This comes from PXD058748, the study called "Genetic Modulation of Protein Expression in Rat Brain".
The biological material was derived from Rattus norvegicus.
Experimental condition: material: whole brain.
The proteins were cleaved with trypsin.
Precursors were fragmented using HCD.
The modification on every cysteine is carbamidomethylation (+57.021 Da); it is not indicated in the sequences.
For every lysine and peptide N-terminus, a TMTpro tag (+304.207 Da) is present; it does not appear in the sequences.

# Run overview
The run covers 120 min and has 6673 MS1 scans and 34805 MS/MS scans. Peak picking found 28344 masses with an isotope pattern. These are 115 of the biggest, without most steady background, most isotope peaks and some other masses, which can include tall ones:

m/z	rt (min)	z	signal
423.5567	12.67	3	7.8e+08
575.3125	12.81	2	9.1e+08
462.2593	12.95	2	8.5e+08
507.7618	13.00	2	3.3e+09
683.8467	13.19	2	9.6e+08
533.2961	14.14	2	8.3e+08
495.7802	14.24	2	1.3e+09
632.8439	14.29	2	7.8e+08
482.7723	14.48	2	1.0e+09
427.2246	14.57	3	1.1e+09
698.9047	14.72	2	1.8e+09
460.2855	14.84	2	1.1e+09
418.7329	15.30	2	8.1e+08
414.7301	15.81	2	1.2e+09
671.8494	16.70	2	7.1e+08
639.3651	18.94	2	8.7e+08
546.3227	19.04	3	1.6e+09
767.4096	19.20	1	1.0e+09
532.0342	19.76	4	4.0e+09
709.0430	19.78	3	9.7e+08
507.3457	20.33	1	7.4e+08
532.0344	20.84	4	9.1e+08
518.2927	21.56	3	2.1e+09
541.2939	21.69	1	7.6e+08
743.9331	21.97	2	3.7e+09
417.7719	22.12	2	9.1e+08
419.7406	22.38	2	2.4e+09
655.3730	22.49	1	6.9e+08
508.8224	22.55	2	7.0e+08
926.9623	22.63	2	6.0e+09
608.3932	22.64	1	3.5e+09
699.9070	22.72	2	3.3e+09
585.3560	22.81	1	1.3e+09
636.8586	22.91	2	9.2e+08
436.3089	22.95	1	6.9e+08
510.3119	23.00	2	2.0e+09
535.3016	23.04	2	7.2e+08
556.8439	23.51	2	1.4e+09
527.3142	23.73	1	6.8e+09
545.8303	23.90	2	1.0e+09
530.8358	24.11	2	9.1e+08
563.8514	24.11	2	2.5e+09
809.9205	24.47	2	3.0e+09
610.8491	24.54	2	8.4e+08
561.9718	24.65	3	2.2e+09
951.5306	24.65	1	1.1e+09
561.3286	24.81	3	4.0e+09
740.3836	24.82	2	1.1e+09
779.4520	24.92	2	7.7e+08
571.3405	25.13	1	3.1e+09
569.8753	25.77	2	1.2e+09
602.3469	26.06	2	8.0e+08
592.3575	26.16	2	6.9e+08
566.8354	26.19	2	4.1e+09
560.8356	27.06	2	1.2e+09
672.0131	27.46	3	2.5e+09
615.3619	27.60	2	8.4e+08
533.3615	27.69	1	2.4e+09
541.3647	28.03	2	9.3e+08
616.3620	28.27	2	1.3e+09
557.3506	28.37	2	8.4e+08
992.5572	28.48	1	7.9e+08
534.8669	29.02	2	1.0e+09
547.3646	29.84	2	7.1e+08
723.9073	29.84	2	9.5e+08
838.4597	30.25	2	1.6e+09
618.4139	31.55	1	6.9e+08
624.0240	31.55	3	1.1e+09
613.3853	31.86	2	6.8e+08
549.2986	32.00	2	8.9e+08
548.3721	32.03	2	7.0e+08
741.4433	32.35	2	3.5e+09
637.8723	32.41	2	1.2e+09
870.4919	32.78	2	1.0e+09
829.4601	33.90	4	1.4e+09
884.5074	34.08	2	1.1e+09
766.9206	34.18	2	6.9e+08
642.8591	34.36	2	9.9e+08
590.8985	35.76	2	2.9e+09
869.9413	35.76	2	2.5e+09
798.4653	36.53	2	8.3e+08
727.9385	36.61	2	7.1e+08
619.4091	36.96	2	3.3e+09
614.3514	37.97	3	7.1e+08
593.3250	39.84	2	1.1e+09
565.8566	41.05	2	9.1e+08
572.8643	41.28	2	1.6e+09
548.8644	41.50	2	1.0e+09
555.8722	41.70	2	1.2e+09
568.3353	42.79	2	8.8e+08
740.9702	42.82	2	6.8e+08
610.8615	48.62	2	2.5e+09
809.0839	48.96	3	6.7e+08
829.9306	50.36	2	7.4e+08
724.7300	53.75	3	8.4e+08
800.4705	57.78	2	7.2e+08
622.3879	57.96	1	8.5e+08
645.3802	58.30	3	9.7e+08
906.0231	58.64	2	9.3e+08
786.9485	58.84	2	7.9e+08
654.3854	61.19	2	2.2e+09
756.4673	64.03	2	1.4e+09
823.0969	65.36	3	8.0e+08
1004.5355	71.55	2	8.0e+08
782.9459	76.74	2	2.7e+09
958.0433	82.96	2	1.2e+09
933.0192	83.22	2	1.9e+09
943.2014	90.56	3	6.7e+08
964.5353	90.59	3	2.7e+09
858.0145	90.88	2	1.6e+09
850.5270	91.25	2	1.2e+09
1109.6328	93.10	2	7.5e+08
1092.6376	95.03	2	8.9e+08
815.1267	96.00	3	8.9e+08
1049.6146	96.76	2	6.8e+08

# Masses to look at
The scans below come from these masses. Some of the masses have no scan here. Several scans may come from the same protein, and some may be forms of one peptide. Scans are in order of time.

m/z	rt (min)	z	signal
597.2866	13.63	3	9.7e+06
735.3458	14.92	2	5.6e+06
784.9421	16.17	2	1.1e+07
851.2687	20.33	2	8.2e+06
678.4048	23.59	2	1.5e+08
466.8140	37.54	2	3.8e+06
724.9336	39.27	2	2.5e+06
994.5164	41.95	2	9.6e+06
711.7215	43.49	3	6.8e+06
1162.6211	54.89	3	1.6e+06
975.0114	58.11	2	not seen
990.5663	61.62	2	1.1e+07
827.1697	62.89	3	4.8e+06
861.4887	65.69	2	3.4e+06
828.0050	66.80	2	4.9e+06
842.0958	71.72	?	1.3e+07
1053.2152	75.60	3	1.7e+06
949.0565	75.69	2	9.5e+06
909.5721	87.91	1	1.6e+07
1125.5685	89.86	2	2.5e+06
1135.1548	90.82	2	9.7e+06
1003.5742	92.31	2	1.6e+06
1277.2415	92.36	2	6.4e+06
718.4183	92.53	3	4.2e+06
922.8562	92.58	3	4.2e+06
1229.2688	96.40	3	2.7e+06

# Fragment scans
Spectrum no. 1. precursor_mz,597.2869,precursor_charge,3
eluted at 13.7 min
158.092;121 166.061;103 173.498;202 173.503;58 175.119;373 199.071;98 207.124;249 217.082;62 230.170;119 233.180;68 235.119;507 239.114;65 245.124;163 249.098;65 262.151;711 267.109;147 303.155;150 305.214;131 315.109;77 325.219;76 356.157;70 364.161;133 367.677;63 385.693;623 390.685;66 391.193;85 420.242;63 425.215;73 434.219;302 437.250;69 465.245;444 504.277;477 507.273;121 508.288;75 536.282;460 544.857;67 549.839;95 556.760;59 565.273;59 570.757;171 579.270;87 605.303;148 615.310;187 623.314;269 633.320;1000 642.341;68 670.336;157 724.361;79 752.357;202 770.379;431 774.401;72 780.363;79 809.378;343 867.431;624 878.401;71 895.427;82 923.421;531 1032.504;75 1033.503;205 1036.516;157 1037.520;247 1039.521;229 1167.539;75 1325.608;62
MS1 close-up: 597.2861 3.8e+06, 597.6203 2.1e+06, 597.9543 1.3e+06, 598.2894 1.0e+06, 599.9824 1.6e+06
Fragment matches: 158.092 -> y1-NH3, 175.119 -> y1, 199.071 -> internal SE-H2O, 207.124 -> internal PH-CO, 217.082 -> internal SE, 235.119 -> internal PH, 239.114 -> internal HE-CO, 245.124 -> y2-NH3, 249.098 -> internal HE-H2O, 262.151 -> y2, 267.109 -> internal HE, 305.214 -> whole tag, 364.161 -> internal PHE, 385.693 -> y6 2+, 391.193 -> y3, 425.215 -> y7-H2O 2+, 434.219 -> y7 2+, 437.250 -> a1, 465.245 -> b1, 504.277 -> y4, 508.288 -> a2, 536.282 -> b2, 570.757 -> b8-NH3 2+, 579.270 -> b8 2+, 605.303 -> b3-H2O, 615.310 -> y5-H2O, 623.314 -> b3, 633.320 -> y5, 724.361 -> a4, 752.357 -> b4, 770.379 -> y6, 809.378 -> b5, 867.431 -> y7, 895.427 -> precursor 2+, 923.421 -> b6, 1167.539 -> y10, 1325.608 -> y12
Leading candidate: CASEGNPHELESR
Conf.: near certain
Protein: Striatin 4 (Strn4, A0A8I6AK86)

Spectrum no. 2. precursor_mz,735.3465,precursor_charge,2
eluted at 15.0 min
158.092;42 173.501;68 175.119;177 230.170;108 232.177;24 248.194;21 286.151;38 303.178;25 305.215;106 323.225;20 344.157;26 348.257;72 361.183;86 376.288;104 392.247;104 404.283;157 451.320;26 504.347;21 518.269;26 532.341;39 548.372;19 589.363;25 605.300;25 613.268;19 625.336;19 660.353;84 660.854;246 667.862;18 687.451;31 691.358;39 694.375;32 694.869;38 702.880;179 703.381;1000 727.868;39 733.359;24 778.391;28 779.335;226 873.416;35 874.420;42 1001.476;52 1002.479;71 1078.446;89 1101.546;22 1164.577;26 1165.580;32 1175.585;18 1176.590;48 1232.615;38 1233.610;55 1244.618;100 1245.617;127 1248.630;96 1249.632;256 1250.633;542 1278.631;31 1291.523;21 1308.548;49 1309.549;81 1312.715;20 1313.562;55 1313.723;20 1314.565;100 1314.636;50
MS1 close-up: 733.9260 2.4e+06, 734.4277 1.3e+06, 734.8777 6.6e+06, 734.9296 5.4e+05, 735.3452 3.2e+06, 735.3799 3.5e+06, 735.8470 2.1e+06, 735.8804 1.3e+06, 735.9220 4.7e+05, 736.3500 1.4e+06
Fragment matches: 158.092 -> y1-NH3, 175.119 -> y1, 286.151 -> y2-H2O, 305.215 -> whole tag, 344.157 -> y3-NH3, 361.183 -> y3, 392.247 -> b1, 691.358 -> b4, 778.391 -> b5, 779.335 -> y7, 1078.446 -> y10
Leading candidate: SPSDSMAEGER
Conf.: near certain
Protein: A-kinase anchor protein 2 (Akap2, Q5U301)

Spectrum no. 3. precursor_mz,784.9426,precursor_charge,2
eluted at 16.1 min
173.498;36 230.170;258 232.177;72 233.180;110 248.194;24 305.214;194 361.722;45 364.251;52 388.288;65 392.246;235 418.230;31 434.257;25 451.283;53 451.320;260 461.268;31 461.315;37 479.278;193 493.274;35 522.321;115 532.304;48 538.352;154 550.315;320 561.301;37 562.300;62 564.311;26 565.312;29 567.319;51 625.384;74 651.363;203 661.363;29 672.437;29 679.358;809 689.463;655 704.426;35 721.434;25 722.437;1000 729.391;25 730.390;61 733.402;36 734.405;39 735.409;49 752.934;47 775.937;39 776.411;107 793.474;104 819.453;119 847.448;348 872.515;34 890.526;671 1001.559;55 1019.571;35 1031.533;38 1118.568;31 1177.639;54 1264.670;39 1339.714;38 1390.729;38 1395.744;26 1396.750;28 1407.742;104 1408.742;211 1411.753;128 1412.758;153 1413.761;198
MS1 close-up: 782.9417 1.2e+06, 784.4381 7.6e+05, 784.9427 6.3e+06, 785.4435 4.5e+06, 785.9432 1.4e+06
Fragment matches: 305.214 -> whole tag, 451.320 -> y1, 567.319 -> y9-NH3 2+, 775.937 -> precursor-H2O 2+, 776.411 -> b5, 793.474 -> y5, 1118.568 -> b9
Leading candidate: NAANTEAAAK
Conf.: long shot
Could also be: NAANTAEAAK, long shot; SSARSSARSSIR, long shot
Protein: protein-serine/threonine phosphatase (Ssh1, A0A8I6B0P9), if the peptide is right

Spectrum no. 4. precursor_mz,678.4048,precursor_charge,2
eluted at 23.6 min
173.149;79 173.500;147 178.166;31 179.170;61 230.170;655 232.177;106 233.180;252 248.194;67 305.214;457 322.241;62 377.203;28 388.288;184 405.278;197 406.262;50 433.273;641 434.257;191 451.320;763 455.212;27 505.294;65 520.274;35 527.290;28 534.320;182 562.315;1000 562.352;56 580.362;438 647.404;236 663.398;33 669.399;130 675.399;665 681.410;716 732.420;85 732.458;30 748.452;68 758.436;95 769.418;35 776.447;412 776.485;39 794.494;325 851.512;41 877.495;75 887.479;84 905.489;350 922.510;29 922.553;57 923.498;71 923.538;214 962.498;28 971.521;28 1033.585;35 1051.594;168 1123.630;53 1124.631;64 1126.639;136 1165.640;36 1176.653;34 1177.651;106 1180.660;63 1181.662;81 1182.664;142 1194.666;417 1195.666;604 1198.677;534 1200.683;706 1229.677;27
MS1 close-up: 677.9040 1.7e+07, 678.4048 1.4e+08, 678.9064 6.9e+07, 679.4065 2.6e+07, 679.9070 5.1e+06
Fragment matches: 305.214 -> whole tag, 406.262 -> a1, 434.257 -> b1, 451.320 -> y1, 505.294 -> b2, 534.320 -> a3, 562.315 -> b3, 562.352 -> y2-H2O, 580.362 -> y2, 647.404 -> a4, 663.398 -> y3-H2O, 669.399 -> precursor-H2O 2+, 675.399 -> b4, 681.410 -> y3, 748.452 -> a5, 758.436 -> b5-H2O, 776.447 -> b5, 776.485 -> y4-H2O, 794.494 -> y4, 851.512 -> y5, 877.495 -> a6, 887.479 -> b6-H2O, 905.489 -> b6, 922.553 -> y6
Leading candidate: EAGITEK
Conf.: near certain
Protein: Triosephosphate isomerase (Tpi1, P48500)

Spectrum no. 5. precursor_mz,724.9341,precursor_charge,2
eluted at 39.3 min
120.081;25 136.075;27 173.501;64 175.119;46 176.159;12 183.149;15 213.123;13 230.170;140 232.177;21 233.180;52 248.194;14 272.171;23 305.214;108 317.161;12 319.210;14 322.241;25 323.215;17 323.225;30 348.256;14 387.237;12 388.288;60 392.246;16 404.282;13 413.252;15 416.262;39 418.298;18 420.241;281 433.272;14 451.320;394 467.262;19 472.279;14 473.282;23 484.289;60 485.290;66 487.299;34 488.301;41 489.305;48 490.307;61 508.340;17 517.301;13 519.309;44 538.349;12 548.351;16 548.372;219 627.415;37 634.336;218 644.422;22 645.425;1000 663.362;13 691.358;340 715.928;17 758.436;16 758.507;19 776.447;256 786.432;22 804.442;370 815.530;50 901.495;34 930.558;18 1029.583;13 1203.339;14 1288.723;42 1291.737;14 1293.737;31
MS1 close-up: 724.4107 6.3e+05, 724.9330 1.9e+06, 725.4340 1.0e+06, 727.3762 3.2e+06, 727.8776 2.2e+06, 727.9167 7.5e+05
Fragment matches: 305.214 -> whole tag, 392.246 -> a1, 420.241 -> b1, 451.320 -> y1, 519.309 -> b2, 548.372 -> y2, 627.415 -> y3-H2O, 634.336 -> b3, 645.425 -> y3, 663.362 -> a4, 691.358 -> b4, 715.928 -> precursor-H2O 2+, 758.507 -> y4, 776.447 -> a5, 786.432 -> b5-H2O, 804.442 -> b5, 815.530 -> y5, 901.495 -> b6, 930.558 -> y6
Leading candidate: DVDGLPPK
Conf.: near certain
Protein: Striatin 4 (Strn4, A0A8I6AK86)

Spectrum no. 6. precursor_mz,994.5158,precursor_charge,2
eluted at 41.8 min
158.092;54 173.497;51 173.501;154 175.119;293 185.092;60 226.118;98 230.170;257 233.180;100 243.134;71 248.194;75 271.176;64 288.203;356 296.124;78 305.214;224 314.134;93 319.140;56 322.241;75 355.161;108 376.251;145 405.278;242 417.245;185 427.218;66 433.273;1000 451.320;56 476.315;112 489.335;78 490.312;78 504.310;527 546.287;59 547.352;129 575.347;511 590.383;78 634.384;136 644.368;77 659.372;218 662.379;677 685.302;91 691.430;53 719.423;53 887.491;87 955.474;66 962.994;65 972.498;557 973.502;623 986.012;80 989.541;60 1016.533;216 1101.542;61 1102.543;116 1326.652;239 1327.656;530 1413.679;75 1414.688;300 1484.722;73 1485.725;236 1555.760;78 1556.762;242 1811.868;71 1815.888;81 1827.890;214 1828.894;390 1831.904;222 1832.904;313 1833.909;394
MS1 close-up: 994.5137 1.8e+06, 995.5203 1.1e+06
Fragment matches: 158.092 -> y1-NH3, 175.119 -> y1, 185.092 -> internal SP, 226.118 -> internal PQ, 243.134 -> internal EL, 271.176 -> y2-NH3, 288.203 -> y2, 296.124 -> internal EPS-H2O, 305.214 -> whole tag, 314.134 -> internal EPS, 355.161 -> internal PQE, 405.278 -> a1, 417.245 -> y3, 427.218 -> internal PSEL, 433.273 -> b1, 476.315 -> a2, 504.310 -> b2, 546.287 -> y4, 547.352 -> a3, 575.347 -> b3, 634.384 -> a4, 644.368 -> b4-H2O, 659.372 -> y5, 662.379 -> b4, 685.302 -> internal PSELEE, 887.491 -> b6, 955.474 -> y8-NH3, 972.498 -> y8, 973.502 -> y8 iso1, 1016.533 -> b7, 1101.542 -> y9, 1326.652 -> y11, 1413.679 -> y12, 1484.722 -> y13, 1555.760 -> y14
Leading candidate: QAASPQEPSELEELR
Conf.: near certain
Protein: Nuclear mitotic apparatus protein 1 (Numa1, F1LW91)

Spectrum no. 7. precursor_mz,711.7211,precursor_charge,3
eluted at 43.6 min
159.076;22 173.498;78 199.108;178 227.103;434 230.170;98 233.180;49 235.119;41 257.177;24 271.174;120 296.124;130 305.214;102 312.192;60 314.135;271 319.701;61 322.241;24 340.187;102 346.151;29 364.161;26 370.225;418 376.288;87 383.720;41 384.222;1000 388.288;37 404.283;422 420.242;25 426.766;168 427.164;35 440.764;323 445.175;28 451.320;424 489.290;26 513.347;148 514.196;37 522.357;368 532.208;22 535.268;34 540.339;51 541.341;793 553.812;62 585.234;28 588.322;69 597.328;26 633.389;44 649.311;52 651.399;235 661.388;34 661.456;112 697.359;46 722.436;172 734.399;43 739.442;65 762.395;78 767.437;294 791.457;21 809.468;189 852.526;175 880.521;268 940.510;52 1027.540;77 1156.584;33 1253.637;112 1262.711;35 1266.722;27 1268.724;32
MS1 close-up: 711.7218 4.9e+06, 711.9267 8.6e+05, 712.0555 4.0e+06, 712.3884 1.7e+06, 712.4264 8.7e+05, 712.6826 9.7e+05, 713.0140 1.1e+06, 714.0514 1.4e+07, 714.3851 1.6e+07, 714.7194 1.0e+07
Fragment matches: 159.076 -> internal SA, 199.108 -> internal PE-CO, 227.103 -> internal PE, 235.119 -> internal HP, 271.174 -> b2 2+, 296.124 -> internal PES-H2O, 305.214 -> whole tag, 314.135 -> internal PES, 319.701 -> b3 2+, 340.187 -> internal PEI, 346.151 -> internal HPE-H2O, 364.161 -> internal HPE, 376.288 -> a1, 384.222 -> b4 2+, 404.283 -> b1, 440.764 -> b5 2+, 445.175 -> internal PESM, 451.320 -> y1, 489.290 -> b6 2+, 513.347 -> a2, 522.357 -> y2, 532.208 -> internal PESMS, 541.341 -> b2, 553.812 -> b7 2+, 588.322 -> b8-H2O 2+, 597.328 -> b8 2+, 633.389 -> y3-H2O, 651.399 -> y3, 697.359 -> b10-H2O 2+, 722.436 -> y4, 739.442 -> a4, 767.437 -> b4, 791.457 -> y5-H2O, 809.468 -> y5, 852.526 -> a5, 880.521 -> b5, 940.510 -> y6, 1027.540 -> y7, 1156.584 -> y8, 1253.637 -> y9
Leading candidate: VHPEIPESMSAEAK
Conf.: near certain
Protein: mitogen-activated protein kinase kinase kinase (Map3k5, A0A8I6AEL0)

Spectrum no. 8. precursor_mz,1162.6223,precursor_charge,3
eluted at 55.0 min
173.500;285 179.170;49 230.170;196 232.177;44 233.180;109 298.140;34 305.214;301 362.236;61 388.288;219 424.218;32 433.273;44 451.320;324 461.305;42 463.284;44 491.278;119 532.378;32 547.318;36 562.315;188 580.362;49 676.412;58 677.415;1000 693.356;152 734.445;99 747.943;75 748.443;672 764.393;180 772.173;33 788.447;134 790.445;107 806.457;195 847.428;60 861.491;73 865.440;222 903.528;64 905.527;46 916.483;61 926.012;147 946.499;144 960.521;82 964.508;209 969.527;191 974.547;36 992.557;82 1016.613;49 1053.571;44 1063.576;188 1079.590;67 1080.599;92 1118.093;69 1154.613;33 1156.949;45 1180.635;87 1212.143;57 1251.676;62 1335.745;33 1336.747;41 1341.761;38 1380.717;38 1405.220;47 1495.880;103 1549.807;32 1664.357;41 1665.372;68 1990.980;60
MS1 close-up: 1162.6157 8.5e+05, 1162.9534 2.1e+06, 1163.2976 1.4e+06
Fragment matches: 298.140 -> internal PAE, 305.214 -> whole tag, 362.236 -> b1, 451.320 -> y1, 463.284 -> a2, 491.278 -> b2, 532.378 -> internal VK, 562.315 -> b3, 580.362 -> y2, 677.415 -> y3, 693.356 -> b4, 748.443 -> b9 2+, 764.393 -> b5, 788.447 -> y4-H2O, 806.457 -> y4, 847.428 -> b6-H2O, 861.491 -> b11 2+, 865.440 -> b6, 905.527 -> y5, 926.012 -> b12 2+, 946.499 -> b7-H2O, 960.521 -> b13-H2O 2+, 964.508 -> b7, 969.527 -> b13 2+, 974.547 -> y6-H2O, 992.557 -> y6, 1053.571 -> b15 2+, 1063.576 -> b8, 1079.590 -> y7, 1118.093 -> b16 2+, 1156.949 -> precursor-NH3 3+, 1180.635 -> y8, 1212.143 -> y17 2+, 1251.676 -> y9, 1380.717 -> y10, 1405.220 -> b22 2+, 1495.880 -> b9, 1990.980 -> y16
Leading candidate: GEAMATVVKPEESPAEATSSVEPEK
Conf.: near certain
Protein: SR-related and CTD-associated factor 4 (Scaf4, Q63627)

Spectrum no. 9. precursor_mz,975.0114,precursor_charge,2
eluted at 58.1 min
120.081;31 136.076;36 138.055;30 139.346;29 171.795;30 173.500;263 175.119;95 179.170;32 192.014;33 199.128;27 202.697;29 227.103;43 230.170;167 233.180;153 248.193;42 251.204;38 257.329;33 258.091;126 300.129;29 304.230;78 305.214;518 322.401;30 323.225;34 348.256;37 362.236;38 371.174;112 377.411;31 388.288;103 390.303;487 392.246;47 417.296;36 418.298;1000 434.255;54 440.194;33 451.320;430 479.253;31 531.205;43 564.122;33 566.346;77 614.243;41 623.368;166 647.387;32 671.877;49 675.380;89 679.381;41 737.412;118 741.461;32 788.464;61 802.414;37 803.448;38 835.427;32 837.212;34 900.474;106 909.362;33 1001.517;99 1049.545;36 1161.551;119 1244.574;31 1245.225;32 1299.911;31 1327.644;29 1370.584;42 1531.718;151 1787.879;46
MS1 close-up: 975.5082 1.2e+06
Fragment matches: 136.076 -> immonium Y, 258.091 -> internal PC, 305.214 -> whole tag, 371.174 -> internal PCI, 390.303 -> a1, 418.298 -> b1, 451.320 -> y1, 531.205 -> internal PCIC, 566.346 -> y2, 623.368 -> y3, 647.387 -> a3, 675.380 -> b3, 737.412 -> y4, 788.464 -> b4, 900.474 -> y5, 1001.517 -> y6, 1049.545 -> b6, 1161.551 -> y7, 1531.718 -> y10
Leading candidate: LPCICTYNGDK
Conf.: near certain
Protein: Striatin-3 (Strn3, P58405)

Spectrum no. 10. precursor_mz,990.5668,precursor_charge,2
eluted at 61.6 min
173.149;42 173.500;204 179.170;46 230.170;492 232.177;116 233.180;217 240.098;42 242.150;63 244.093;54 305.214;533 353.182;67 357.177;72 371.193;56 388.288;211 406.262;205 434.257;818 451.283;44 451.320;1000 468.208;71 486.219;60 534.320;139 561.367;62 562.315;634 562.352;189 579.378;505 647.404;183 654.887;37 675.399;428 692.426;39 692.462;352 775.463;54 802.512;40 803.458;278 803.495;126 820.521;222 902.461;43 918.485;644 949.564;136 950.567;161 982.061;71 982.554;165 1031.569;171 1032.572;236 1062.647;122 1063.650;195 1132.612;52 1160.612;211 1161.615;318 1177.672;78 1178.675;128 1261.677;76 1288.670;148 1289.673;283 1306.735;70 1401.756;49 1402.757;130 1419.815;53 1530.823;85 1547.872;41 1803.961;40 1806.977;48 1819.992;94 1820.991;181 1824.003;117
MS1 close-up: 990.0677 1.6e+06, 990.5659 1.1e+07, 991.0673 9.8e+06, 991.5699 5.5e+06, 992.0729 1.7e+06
Fragment matches: 242.150 -> internal QL, 244.093 -> internal QD, 305.214 -> whole tag, 353.182 -> internal LEQ-H2O, 357.177 -> internal LQD, 371.193 -> internal LEQ, 406.262 -> a1, 434.257 -> b1, 451.320 -> y1, 486.219 -> internal QDLE, 534.320 -> a2, 561.367 -> y2-H2O, 562.315 -> b2, 562.352 -> y2-NH3, 579.378 -> y2, 647.404 -> a3, 675.399 -> b3, 692.462 -> y3, 775.463 -> a4, 802.512 -> y4-H2O, 803.458 -> b4, 803.495 -> y4-NH3, 820.521 -> y4, 918.485 -> b5, 949.564 -> y5, 950.567 -> y5 iso1, 982.061 -> precursor-NH3 2+, 982.554 -> precursor-NH3 2+ iso1, 1031.569 -> b6, 1062.647 -> y6, 1132.612 -> a7, 1160.612 -> b7, 1177.672 -> y7, 1288.670 -> b8, 1401.756 -> b9
Leading candidate: EQLQDLEQLQK
Conf.: near certain
Protein: Nuclear mitotic apparatus protein 1 (Numa1, F1LW91)

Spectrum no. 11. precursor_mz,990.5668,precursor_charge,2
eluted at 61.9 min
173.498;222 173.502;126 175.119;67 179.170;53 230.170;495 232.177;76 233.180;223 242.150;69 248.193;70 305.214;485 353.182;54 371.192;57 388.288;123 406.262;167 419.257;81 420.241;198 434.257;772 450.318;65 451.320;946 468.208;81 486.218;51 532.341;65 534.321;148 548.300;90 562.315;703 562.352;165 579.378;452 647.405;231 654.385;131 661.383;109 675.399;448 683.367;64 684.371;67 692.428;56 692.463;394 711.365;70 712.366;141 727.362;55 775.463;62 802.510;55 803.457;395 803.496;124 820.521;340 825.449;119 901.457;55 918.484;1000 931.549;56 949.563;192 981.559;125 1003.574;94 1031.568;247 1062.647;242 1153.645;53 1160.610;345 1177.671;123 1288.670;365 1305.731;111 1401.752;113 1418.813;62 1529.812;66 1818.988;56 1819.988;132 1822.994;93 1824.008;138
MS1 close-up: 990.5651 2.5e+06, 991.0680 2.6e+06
Same precursor as scan 10 and at about the same time. Recurring here: scan 10's b9, y1, y2, y3, y4, y5, y6 and y7.
Fragment matches: 242.150 -> internal QL, 305.214 -> whole tag, 353.182 -> internal LEQ-H2O, 371.192 -> internal LEQ, 406.262 -> a1, 434.257 -> b1, 451.320 -> y1, 486.218 -> internal QDLE, 534.321 -> a2, 562.315 -> b2, 562.352 -> y2-NH3, 579.378 -> y2, 647.405 -> a3, 675.399 -> b3, 692.463 -> y3, 775.463 -> a4, 802.510 -> y4-H2O, 803.457 -> b4, 803.496 -> y4-NH3, 820.521 -> y4, 901.457 -> b5-NH3, 918.484 -> b5, 931.549 -> y5-H2O, 949.563 -> y5, 981.559 -> precursor-H2O 2+, 1003.574 -> a6, 1031.568 -> b6, 1062.647 -> y6, 1160.610 -> b7, 1177.671 -> y7, 1288.670 -> b8, 1305.731 -> y8, 1401.752 -> b9, 1418.813 -> y9, 1529.812 -> b10
Leading candidate: EQLQDLEQLQK
Conf.: near certain
Protein: Nuclear mitotic apparatus protein 1 (Numa1, F1LW91)

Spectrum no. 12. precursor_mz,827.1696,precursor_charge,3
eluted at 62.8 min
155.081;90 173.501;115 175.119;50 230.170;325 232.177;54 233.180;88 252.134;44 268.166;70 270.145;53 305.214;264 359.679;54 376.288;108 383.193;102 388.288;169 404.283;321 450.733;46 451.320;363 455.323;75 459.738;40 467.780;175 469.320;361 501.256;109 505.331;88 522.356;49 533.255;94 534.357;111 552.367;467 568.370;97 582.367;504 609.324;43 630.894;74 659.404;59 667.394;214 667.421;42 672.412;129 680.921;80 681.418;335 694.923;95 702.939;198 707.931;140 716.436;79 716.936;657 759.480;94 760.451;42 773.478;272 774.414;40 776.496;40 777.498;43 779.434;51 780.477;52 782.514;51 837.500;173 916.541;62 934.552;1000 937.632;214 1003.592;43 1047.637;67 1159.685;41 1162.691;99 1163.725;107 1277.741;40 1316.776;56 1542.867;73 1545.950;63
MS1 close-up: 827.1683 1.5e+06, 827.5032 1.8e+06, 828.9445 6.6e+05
Fragment matches: 155.081 -> internal PG, 252.134 -> internal PTA-H2O, 268.166 -> internal LPG, 270.145 -> internal PTA, 305.214 -> whole tag, 376.288 -> a1, 383.193 -> internal PGLD, 404.283 -> b1, 451.320 -> y1, 467.780 -> y6 2+, 469.320 -> b3 2+, 505.331 -> b2, 534.357 -> y2-H2O, 552.367 -> y2, 582.367 -> b5 2+, 609.324 -> internal PEPTAL, 630.894 -> b6 2+, 659.404 -> internal KPE, 667.394 -> y3, 672.412 -> b7-H2O 2+, 681.418 -> b7 2+, 707.931 -> b8-H2O 2+, 716.936 -> b8 2+, 760.451 -> internal TKPE, 773.478 -> b9 2+, 780.477 -> y4, 837.500 -> y5, 916.541 -> y6-H2O, 934.552 -> y6, 937.632 -> b3, 1047.637 -> y7, 1163.725 -> b5, 1316.776 -> y10, 1542.867 -> y12, 1545.950 -> b9
Leading candidate: VTKPEPTALPGLDTK
Conf.: near certain
Protein: E3 ubiquitin-protein ligase HERC2 (Herc2, A0A0G2JUC9)

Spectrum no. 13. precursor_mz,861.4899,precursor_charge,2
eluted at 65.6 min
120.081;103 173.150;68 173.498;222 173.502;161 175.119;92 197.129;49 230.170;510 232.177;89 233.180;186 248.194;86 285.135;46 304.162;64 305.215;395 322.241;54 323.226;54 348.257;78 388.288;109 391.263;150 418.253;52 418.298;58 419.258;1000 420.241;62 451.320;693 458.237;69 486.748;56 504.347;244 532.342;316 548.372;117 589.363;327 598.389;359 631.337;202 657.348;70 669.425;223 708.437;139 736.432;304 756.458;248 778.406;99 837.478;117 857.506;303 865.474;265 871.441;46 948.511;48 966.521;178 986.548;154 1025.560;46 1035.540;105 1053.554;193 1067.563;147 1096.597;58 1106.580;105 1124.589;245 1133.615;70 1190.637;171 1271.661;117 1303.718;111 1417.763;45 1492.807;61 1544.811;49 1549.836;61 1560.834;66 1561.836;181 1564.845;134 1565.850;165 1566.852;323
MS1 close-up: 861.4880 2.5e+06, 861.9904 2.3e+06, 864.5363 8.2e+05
Fragment matches: 120.081 -> immonium F, 305.215 -> whole tag, 391.263 -> a1, 419.258 -> b1, 451.320 -> y1, 504.347 -> a2, 532.342 -> b2, 589.363 -> b3, 598.389 -> y2, 669.425 -> y3, 708.437 -> a4, 736.432 -> b4, 756.458 -> y4, 837.478 -> a5, 857.506 -> y5, 865.474 -> b5, 948.511 -> b6-H2O, 966.521 -> b6, 986.548 -> y6, 1025.560 -> a7, 1035.540 -> b7-H2O, 1053.554 -> b7, 1096.597 -> a8, 1106.580 -> b8-H2O, 1124.589 -> b8, 1133.615 -> y7, 1190.637 -> y8, 1271.661 -> b9, 1303.718 -> y9
Leading candidate: NLGFETSAFK
Conf.: near certain
Protein: Phosphatidylinositol 4-kinase beta (Pi4kb, O08561)

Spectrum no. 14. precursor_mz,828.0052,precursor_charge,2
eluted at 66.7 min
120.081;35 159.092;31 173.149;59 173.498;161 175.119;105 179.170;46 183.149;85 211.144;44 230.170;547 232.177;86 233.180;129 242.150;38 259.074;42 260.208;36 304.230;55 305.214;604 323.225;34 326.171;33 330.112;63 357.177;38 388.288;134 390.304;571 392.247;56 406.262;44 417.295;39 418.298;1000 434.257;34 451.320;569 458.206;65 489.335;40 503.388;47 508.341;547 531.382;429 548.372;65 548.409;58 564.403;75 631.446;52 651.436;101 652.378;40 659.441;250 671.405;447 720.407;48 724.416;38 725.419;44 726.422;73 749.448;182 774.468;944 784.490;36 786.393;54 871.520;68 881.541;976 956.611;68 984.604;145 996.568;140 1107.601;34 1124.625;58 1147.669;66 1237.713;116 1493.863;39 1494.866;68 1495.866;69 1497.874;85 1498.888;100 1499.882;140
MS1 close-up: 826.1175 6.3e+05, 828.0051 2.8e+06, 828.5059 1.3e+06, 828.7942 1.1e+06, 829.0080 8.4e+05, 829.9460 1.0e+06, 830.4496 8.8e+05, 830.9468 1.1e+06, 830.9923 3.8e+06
Fragment matches: 183.149 -> internal PI-CO, 211.144 -> internal PI, 242.150 -> internal LQ, 305.214 -> whole tag, 326.171 -> internal DPI, 357.177 -> internal LQD, 390.304 -> a1, 418.298 -> b1, 451.320 -> y1, 503.388 -> a2, 508.341 -> y2, 531.382 -> b2, 631.446 -> a3, 659.441 -> b3, 671.405 -> y3, 774.468 -> b4, 784.490 -> y4, 871.520 -> b5, 881.541 -> y5, 956.611 -> a6, 984.604 -> b6, 996.568 -> y6, 1107.601 -> y7-NH3, 1124.625 -> y7, 1147.669 -> b7, 1237.713 -> y8
Leading candidate: ILQDPIYGK
Conf.: near certain
Protein: VPS8 subunit of CORVET complex (Vps8, A0A8I5XWN5)

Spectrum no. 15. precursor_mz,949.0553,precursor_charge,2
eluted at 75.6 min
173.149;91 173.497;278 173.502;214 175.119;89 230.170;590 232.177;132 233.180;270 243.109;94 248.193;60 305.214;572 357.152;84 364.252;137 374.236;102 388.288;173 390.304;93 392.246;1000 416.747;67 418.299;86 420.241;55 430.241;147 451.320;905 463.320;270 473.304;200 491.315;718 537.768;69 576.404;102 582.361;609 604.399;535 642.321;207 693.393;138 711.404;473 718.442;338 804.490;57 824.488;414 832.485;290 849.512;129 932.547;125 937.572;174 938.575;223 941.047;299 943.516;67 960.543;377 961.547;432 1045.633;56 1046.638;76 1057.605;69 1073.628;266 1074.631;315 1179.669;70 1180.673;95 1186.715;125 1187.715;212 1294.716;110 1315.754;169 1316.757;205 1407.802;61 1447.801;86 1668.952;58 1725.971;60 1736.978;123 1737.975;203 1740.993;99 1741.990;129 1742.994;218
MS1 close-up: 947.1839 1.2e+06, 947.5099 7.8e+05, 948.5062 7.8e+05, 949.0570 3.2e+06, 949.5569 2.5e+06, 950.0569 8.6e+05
Fragment matches: 243.109 -> internal NQ, 305.214 -> whole tag, 357.152 -> internal NNQ, 364.252 -> a1, 392.246 -> b1, 451.320 -> y1, 463.320 -> a2, 473.304 -> b2-H2O, 491.315 -> b2, 576.404 -> a3, 582.361 -> y2, 604.399 -> b3, 693.393 -> y3-H2O, 711.404 -> y3, 718.442 -> b4, 804.490 -> a5, 824.488 -> y4, 832.485 -> b5, 932.547 -> a6, 937.572 -> y5, 943.516 -> b6-NH3, 960.543 -> b6, 961.547 -> b6 iso1, 1045.633 -> a7, 1073.628 -> b7, 1074.631 -> b7 iso1, 1179.669 -> y7, 1180.673 -> y7 iso1, 1186.715 -> b8, 1315.754 -> b9, 1316.757 -> b9 iso1
Leading candidate: SVLNNQLLEMK
Conf.: near certain
Protein: CAP-Gly domain-containing linker protein 1 (Clip1, Q9JK25)

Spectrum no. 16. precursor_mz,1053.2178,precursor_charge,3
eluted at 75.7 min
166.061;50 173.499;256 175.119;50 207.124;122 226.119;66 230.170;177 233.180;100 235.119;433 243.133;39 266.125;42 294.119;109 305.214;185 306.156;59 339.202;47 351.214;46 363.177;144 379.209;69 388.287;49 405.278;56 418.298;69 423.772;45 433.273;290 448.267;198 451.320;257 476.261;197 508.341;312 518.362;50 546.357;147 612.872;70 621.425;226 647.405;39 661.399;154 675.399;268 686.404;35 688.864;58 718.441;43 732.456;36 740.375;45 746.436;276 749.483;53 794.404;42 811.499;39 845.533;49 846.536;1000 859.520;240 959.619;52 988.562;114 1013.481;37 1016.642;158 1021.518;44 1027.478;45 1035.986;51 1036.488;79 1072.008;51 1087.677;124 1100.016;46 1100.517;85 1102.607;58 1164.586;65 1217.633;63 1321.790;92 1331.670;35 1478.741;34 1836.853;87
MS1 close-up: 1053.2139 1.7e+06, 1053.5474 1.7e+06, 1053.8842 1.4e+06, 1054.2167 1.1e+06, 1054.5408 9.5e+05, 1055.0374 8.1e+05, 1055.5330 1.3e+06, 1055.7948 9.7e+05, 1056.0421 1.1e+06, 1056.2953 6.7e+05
Fragment matches: 207.124 -> internal PH-CO, 226.119 -> internal PQ, 235.119 -> internal PH, 243.133 -> internal LE, 266.125 -> internal HAG, 305.214 -> whole tag, 306.156 -> internal PHA, 339.202 -> internal LPQ, 363.177 -> internal PHAG, 379.209 -> internal HAGL, 405.278 -> a1, 423.772 -> y5 2+, 433.273 -> b1, 451.320 -> y1, 476.261 -> internal PHAGL, 508.341 -> y2, 518.362 -> a2, 546.357 -> b2, 612.872 -> y9 2+, 621.425 -> y3, 647.405 -> a3, 661.399 -> y10 2+, 675.399 -> b3, 718.441 -> a4, 732.456 -> y4-NH3, 746.436 -> b4, 749.483 -> y4, 846.536 -> y5, 859.520 -> b5, 959.619 -> y6, 988.562 -> b6, 1016.642 -> y7, 1027.478 -> b15-NH3 2+, 1035.986 -> b15 2+, 1036.488 -> b15 2+ iso1, 1087.677 -> y8, 1100.016 -> b17 2+, 1100.517 -> b17 2+ iso1, 1102.607 -> b7, 1217.633 -> b8, 1321.790 -> y10, 1331.670 -> b9, 1478.741 -> b10, 1836.853 -> b13
Leading candidate: QLEALENDNFQDDPHAGLPQLGK
Conf.: near certain
Protein: Zinc finger, HIT-type containing 1 (Znhit1, D3ZNG9)

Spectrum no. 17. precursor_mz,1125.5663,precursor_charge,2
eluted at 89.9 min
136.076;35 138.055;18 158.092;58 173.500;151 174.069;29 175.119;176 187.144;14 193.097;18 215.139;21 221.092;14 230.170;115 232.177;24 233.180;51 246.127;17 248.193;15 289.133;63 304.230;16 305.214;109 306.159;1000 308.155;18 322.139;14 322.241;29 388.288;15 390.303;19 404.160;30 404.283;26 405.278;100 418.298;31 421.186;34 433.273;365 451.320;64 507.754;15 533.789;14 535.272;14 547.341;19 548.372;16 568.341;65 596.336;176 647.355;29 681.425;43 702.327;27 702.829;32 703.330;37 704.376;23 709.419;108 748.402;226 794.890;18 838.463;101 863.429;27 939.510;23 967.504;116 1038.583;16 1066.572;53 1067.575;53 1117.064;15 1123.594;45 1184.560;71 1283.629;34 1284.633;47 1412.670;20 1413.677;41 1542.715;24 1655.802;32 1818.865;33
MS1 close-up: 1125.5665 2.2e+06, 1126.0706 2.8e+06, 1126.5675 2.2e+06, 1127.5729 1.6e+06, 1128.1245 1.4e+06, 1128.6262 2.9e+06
Fragment matches: 136.076 -> immonium Y, 158.092 -> y1-NH3, 175.119 -> y1, 187.144 -> internal TI-CO, 193.097 -> internal GY-CO, 215.139 -> internal TI, 221.092 -> internal GY, 289.133 -> y2-NH3, 305.214 -> whole tag, 306.159 -> y2, 322.139 -> internal GYT, 404.160 -> y3-NH3, 405.278 -> a1, 421.186 -> y3, 433.273 -> b1, 568.341 -> a2, 596.336 -> b2, 647.355 -> y5, 681.425 -> a3, 709.419 -> b3, 748.402 -> y6, 838.463 -> b4, 863.429 -> y7, 939.510 -> a5, 967.504 -> b5, 1038.583 -> a6, 1066.572 -> b6, 1067.575 -> b6 iso1, 1123.594 -> b7, 1184.560 -> y10, 1283.629 -> y11, 1284.633 -> y11 iso1, 1412.670 -> y12
Leading candidate: QYLEEVGYTDTILDMR
Conf.: near certain
Protein: Striatin 4 (Strn4, A0A8I6AK86)

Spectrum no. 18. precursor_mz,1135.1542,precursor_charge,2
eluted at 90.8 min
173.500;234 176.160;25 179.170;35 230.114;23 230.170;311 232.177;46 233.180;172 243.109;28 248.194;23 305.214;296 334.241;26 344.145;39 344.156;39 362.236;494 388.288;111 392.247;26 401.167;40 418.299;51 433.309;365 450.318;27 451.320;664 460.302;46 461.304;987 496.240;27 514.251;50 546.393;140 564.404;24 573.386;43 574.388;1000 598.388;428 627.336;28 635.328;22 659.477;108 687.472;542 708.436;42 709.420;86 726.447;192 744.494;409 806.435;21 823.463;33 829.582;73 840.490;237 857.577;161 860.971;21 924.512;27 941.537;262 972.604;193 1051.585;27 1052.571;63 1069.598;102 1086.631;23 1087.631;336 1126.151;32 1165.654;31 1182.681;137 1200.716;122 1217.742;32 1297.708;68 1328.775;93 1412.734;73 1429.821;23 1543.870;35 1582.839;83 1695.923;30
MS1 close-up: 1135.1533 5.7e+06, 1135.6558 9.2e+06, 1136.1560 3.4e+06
Fragment matches: 230.114 -> internal QT, 243.109 -> internal NQ, 305.214 -> whole tag, 334.241 -> a1, 344.145 -> internal IDD, 344.156 -> internal QTN, 362.236 -> b1, 401.167 -> internal GIDD, 433.309 -> a2, 451.320 -> y1, 461.304 -> b2, 546.393 -> a3, 574.388 -> b3, 598.388 -> y2, 659.477 -> a4, 687.472 -> b4, 708.436 -> y3-H2O, 709.420 -> y3-NH3, 726.447 -> y3, 744.494 -> b5, 823.463 -> y4-NH3, 829.582 -> a6, 840.490 -> y4, 857.577 -> b6, 924.512 -> y5-NH3, 941.537 -> y5, 972.604 -> b7, 1051.585 -> y6-H2O, 1052.571 -> y6-NH3, 1069.598 -> y6, 1087.631 -> b8, 1126.151 -> precursor-H2O 2+, 1165.654 -> y7-NH3, 1182.681 -> y7, 1200.716 -> b9, 1297.708 -> y8, 1328.775 -> b10, 1412.734 -> y9, 1429.821 -> b11, 1543.870 -> b12, 1582.839 -> y11, 1695.923 -> y12
Leading candidate: GVLLGIDDLQTNQFK
Conf.: near certain
Protein: IQ motif containing GTPase activating protein 2 (Iqgap2, A0A8I6AM38)

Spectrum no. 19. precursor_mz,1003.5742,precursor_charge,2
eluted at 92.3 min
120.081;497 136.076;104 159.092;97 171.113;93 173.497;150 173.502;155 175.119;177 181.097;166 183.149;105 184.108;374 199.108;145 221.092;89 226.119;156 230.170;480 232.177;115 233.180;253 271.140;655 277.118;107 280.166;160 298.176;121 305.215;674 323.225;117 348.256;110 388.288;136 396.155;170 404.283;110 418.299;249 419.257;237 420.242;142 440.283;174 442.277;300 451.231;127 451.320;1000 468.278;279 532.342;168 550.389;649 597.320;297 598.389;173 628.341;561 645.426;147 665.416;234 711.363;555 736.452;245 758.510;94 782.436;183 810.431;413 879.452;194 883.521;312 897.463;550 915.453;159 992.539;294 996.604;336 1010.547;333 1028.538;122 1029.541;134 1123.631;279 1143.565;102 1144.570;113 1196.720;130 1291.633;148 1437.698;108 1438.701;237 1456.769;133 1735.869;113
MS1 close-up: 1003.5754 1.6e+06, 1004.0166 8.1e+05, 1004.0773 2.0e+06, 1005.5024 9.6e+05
Fragment matches: 120.081 -> immonium F, 136.076 -> immonium Y, 305.215 -> whole tag, 440.283 -> a1, 451.320 -> y1, 468.278 -> b1, 550.389 -> y2, 597.320 -> b2, 665.416 -> y3, 711.363 -> b3, 736.452 -> y4, 782.436 -> a4, 810.431 -> b4, 879.452 -> b5-H2O, 883.521 -> y5, 897.463 -> b5, 992.539 -> b6-H2O, 996.604 -> y6, 1010.547 -> b6, 1123.631 -> b7, 1196.720 -> y8, 1456.769 -> b10
Leading candidate: YENVSILFADVK
Conf.: near certain
Protein: Adenylate cyclase type 8 (Adcy8, P40146)

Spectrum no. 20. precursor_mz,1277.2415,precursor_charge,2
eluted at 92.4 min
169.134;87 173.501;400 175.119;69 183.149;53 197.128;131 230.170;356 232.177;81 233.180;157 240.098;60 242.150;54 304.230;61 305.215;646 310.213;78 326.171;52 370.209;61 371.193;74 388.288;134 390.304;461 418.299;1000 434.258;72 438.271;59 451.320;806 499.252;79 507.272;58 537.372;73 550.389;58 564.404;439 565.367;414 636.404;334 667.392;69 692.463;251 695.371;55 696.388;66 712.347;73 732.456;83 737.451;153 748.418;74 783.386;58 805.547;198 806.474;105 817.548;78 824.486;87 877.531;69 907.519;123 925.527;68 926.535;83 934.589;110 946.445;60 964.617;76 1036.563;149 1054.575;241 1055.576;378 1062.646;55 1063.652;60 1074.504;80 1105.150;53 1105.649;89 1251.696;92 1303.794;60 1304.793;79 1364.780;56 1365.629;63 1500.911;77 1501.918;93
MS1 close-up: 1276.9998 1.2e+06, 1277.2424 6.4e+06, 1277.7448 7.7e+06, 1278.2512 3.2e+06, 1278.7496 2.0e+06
Fragment matches: 169.134 -> internal PV-CO, 197.128 -> internal PV, 242.150 -> internal LQ, 305.215 -> whole tag, 310.213 -> internal PVL, 326.171 -> internal EPV, 370.209 -> internal LQQ, 371.193 -> internal QEL, 390.304 -> a1, 418.299 -> b1, 438.271 -> internal PVLQ, 451.320 -> y1, 499.252 -> internal LQQE, 537.372 -> a2, 564.404 -> y2, 565.367 -> b2, 636.404 -> b3, 692.463 -> y3, 695.371 -> internal PVLQQE, 737.451 -> b4, 805.547 -> y4, 806.474 -> b5-H2O, 824.486 -> b5, 907.519 -> b6-H2O, 925.527 -> b6, 934.589 -> y5, 1036.563 -> b7-H2O, 1054.575 -> b7, 1062.646 -> y6, 1063.652 -> y6 iso1, 1303.794 -> y8, 1304.793 -> y8 iso1
Leading candidate: IFATSTEPVLQQELQLK
Conf.: near certain
Protein: RCR-type E3 ubiquitin transferase (Mycbp2, A0A8I6A2N3)

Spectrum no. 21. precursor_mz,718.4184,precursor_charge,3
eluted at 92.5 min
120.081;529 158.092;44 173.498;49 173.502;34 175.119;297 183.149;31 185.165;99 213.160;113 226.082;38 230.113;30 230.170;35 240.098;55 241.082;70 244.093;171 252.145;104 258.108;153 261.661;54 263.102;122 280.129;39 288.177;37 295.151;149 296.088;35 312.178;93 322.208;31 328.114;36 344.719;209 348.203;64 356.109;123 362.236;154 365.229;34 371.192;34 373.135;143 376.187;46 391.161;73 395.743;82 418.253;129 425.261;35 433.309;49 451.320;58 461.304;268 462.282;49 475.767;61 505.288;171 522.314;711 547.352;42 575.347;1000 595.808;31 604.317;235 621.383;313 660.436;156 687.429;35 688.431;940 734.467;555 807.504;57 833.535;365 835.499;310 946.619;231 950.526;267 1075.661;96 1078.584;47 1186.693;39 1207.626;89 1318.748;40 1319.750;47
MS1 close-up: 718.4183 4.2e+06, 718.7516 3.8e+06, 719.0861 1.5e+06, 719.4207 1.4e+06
Fragment matches: 120.081 -> immonium F, 158.092 -> y1-NH3, 175.119 -> y1, 185.165 -> internal LV-CO, 213.160 -> internal LV, 230.113 -> internal QE-CO, 240.098 -> internal QE-H2O, 244.093 -> internal DQ, 258.108 -> internal QE, 261.661 -> y4 2+, 263.102 -> internal FD, 295.151 -> y2-NH3, 312.178 -> y2, 348.203 -> internal PIH, 362.236 -> b1, 371.192 -> internal QEL, 373.135 -> internal DQE, 376.187 -> internal LFD, 391.161 -> internal FDQ, 425.261 -> y3, 433.309 -> a2, 461.304 -> b2, 505.288 -> y4-NH3, 522.314 -> y4, 547.352 -> a3, 575.347 -> b3, 621.383 -> y5, 660.436 -> a4, 688.431 -> b4, 734.467 -> y6, 807.504 -> a5, 833.535 -> y7, 835.499 -> b5, 946.619 -> y8, 950.526 -> b6, 1075.661 -> y9, 1078.584 -> b7, 1186.693 -> y10-NH3, 1207.626 -> b8, 1318.748 -> y11, 1319.750 -> y11 iso1
Leading candidate: GVNLFDQELVLVPIHR
Conf.: near certain
Protein: Sentrin-specific protease 2 (Senp2, Q9EQE1)

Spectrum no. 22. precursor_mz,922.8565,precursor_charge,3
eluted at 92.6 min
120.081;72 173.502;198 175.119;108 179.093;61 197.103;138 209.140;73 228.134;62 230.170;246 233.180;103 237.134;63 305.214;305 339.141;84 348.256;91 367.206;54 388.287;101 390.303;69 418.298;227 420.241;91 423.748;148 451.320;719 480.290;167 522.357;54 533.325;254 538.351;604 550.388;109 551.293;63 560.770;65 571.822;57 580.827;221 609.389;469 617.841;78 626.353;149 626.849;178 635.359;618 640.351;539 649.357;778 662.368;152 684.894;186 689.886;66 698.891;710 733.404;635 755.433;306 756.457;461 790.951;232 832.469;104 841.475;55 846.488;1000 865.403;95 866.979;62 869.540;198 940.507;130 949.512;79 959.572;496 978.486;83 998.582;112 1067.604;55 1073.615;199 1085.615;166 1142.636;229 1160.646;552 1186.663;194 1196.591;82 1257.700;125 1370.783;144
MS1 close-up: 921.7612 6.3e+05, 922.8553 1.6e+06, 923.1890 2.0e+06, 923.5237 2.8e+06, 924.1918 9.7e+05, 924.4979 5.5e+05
Fragment matches: 120.081 -> immonium F, 209.140 -> internal HV-CO, 228.134 -> internal IN, 237.134 -> internal HV, 305.214 -> whole tag, 339.141 -> internal NSH, 390.303 -> a1, 418.298 -> b1, 451.320 -> y1, 533.325 -> b2, 538.351 -> y2, 609.389 -> y3, 640.351 -> b9-H2O 2+, 649.357 -> b9 2+, 662.368 -> b3, 689.886 -> b10-H2O 2+, 698.891 -> b10 2+, 733.404 -> b4, 755.433 -> b11 2+, 756.457 -> y4, 790.951 -> b12 2+, 832.469 -> b13-H2O 2+, 841.475 -> b13 2+, 846.488 -> b5, 869.540 -> y5, 940.507 -> b15-H2O 2+, 949.512 -> b15 2+, 959.572 -> b6, 998.582 -> y6, 1067.604 -> y7-H2O, 1073.615 -> b7, 1085.615 -> y7, 1142.636 -> b8-H2O, 1160.646 -> b8, 1186.663 -> y8, 1257.700 -> y9, 1370.783 -> y10
Leading candidate: IDEALINSHVLATSEIFASK
Conf.: near certain
Protein: RCR-type E3 ubiquitin transferase (Mycbp2, A0A8I6A2N3)

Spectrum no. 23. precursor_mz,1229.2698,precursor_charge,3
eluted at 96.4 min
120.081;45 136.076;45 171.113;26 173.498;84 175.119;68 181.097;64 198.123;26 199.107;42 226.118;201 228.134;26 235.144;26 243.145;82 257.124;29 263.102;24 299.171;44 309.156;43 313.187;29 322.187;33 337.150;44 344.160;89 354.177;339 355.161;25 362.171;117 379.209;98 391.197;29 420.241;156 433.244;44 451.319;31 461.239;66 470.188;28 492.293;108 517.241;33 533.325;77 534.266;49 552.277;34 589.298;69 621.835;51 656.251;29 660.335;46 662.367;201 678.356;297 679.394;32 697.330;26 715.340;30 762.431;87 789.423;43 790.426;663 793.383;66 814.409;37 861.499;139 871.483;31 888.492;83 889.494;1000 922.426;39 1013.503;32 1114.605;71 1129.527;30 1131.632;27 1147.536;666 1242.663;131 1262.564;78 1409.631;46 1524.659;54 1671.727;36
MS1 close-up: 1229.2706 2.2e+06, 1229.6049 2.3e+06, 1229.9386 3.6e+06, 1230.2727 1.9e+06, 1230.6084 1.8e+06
Fragment matches: 120.081 -> immonium F, 136.076 -> immonium Y, 171.113 -> internal LG, 175.119 -> y1, 181.097 -> internal PT-H2O, 198.123 -> internal PQ-CO, 199.107 -> internal PT, 226.118 -> internal PQ, 228.134 -> internal QV, 257.124 -> internal QQ, 263.102 -> internal FD, 299.171 -> internal VQA, 313.187 -> internal QAL, 322.187 -> y2, 337.150 -> internal PQE-H2O, 344.160 -> internal PTY-H2O, 354.177 -> internal PQQ, 355.161 -> internal PQE, 362.171 -> internal PTY, 379.209 -> y3, 391.197 -> internal YVQ, 420.241 -> b1, 461.239 -> internal PTYV, 470.188 -> internal DPQE, 492.293 -> y4, 533.325 -> b2, 552.277 -> internal PQQPT, 589.298 -> internal PTYVQ, 656.251 -> internal PQEDGE, 660.335 -> internal PTYVQA, 662.367 -> b3, 678.356 -> y6, 715.340 -> internal PQQPTY, 762.431 -> a4, 790.426 -> b4, 793.383 -> y7, 861.499 -> a5, 871.483 -> b5-H2O, 889.494 -> b5, 922.426 -> y8, 1114.605 -> b7, 1129.527 -> y10-H2O, 1147.536 -> y10, 1242.663 -> b8, 1262.564 -> y11, 1409.631 -> y12, 1524.659 -> y13, 1671.727 -> y14
Leading candidate: DIEQVPQQPTYVQALFDFDPQEDGELGFR
Conf.: near certain
Protein: Growth factor receptor-bound protein 2 (Grb2, P62994)

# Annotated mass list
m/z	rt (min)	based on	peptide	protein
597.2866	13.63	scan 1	CASEGNPHELESR	Strn4
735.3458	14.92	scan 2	SPSDSMAEGER	Akap2
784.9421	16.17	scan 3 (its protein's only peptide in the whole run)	NAANTEAAAK (only a guess)	Ssh1, if the peptide is right (rests on one peptide)
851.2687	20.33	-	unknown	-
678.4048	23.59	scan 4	EAGITEK	Tpi1
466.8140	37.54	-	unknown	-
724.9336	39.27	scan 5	DVDGLPPK	Strn4
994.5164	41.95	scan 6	QAASPQEPSELEELR	Numa1
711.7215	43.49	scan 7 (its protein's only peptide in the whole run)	VHPEIPESMSAEAK	Map3k5 (rests on one peptide)
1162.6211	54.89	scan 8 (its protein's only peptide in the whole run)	GEAMATVVKPEESPAEATSSVEPEK	Scaf4 (rests on one peptide)
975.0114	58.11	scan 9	LPCICTYNGDK	Strn3
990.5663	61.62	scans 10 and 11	EQLQDLEQLQK	Numa1
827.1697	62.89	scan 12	VTKPEPTALPGLDTK	Herc2
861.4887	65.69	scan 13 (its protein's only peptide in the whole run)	NLGFETSAFK	Pi4kb (rests on one peptide)
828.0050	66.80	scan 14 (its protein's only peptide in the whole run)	ILQDPIYGK	Vps8 (rests on one peptide)
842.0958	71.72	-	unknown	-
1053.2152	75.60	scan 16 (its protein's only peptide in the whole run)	QLEALENDNFQDDPHAGLPQLGK	Znhit1 (rests on one peptide)
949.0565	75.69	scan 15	SVLNNQLLEMK	Clip1
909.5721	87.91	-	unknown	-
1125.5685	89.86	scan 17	QYLEEVGYTDTILDMR	Strn4
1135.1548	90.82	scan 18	GVLLGIDDLQTNQFK	Iqgap2
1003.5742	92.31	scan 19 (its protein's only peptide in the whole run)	YENVSILFADVK	Adcy8 (rests on one peptide)
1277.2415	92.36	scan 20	IFATSTEPVLQQELQLK	Mycbp2
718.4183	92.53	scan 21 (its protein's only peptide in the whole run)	GVNLFDQELVLVPIHR	Senp2 (rests on one peptide)
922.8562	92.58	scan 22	IDEALINSHVLATSEIFASK	Mycbp2
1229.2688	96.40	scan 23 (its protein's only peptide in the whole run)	DIEQVPQQPTYVQALFDFDPQEDGELGFR	Grb2 (rests on one peptide)

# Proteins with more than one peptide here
- Scans 1, 5 and 17: 3 peptides of Striatin 4 (Strn4, A0A8I6AK86). These scans cover residues 179-194, 336-348 and 361-368 of its 759 residues.
- Scans 6, 10 and 11: 2 peptides of Nuclear mitotic apparatus protein 1 (Numa1, F1LW91). These scans cover residues 266-280 and 1627-1637 of its 2106 residues.
- Scans 20 and 22: 2 peptides of RCR-type E3 ubiquitin transferase (Mycbp2, A0A8I6A2N3). These scans cover residues 600-616 and 1181-1200 of its 4865 residues.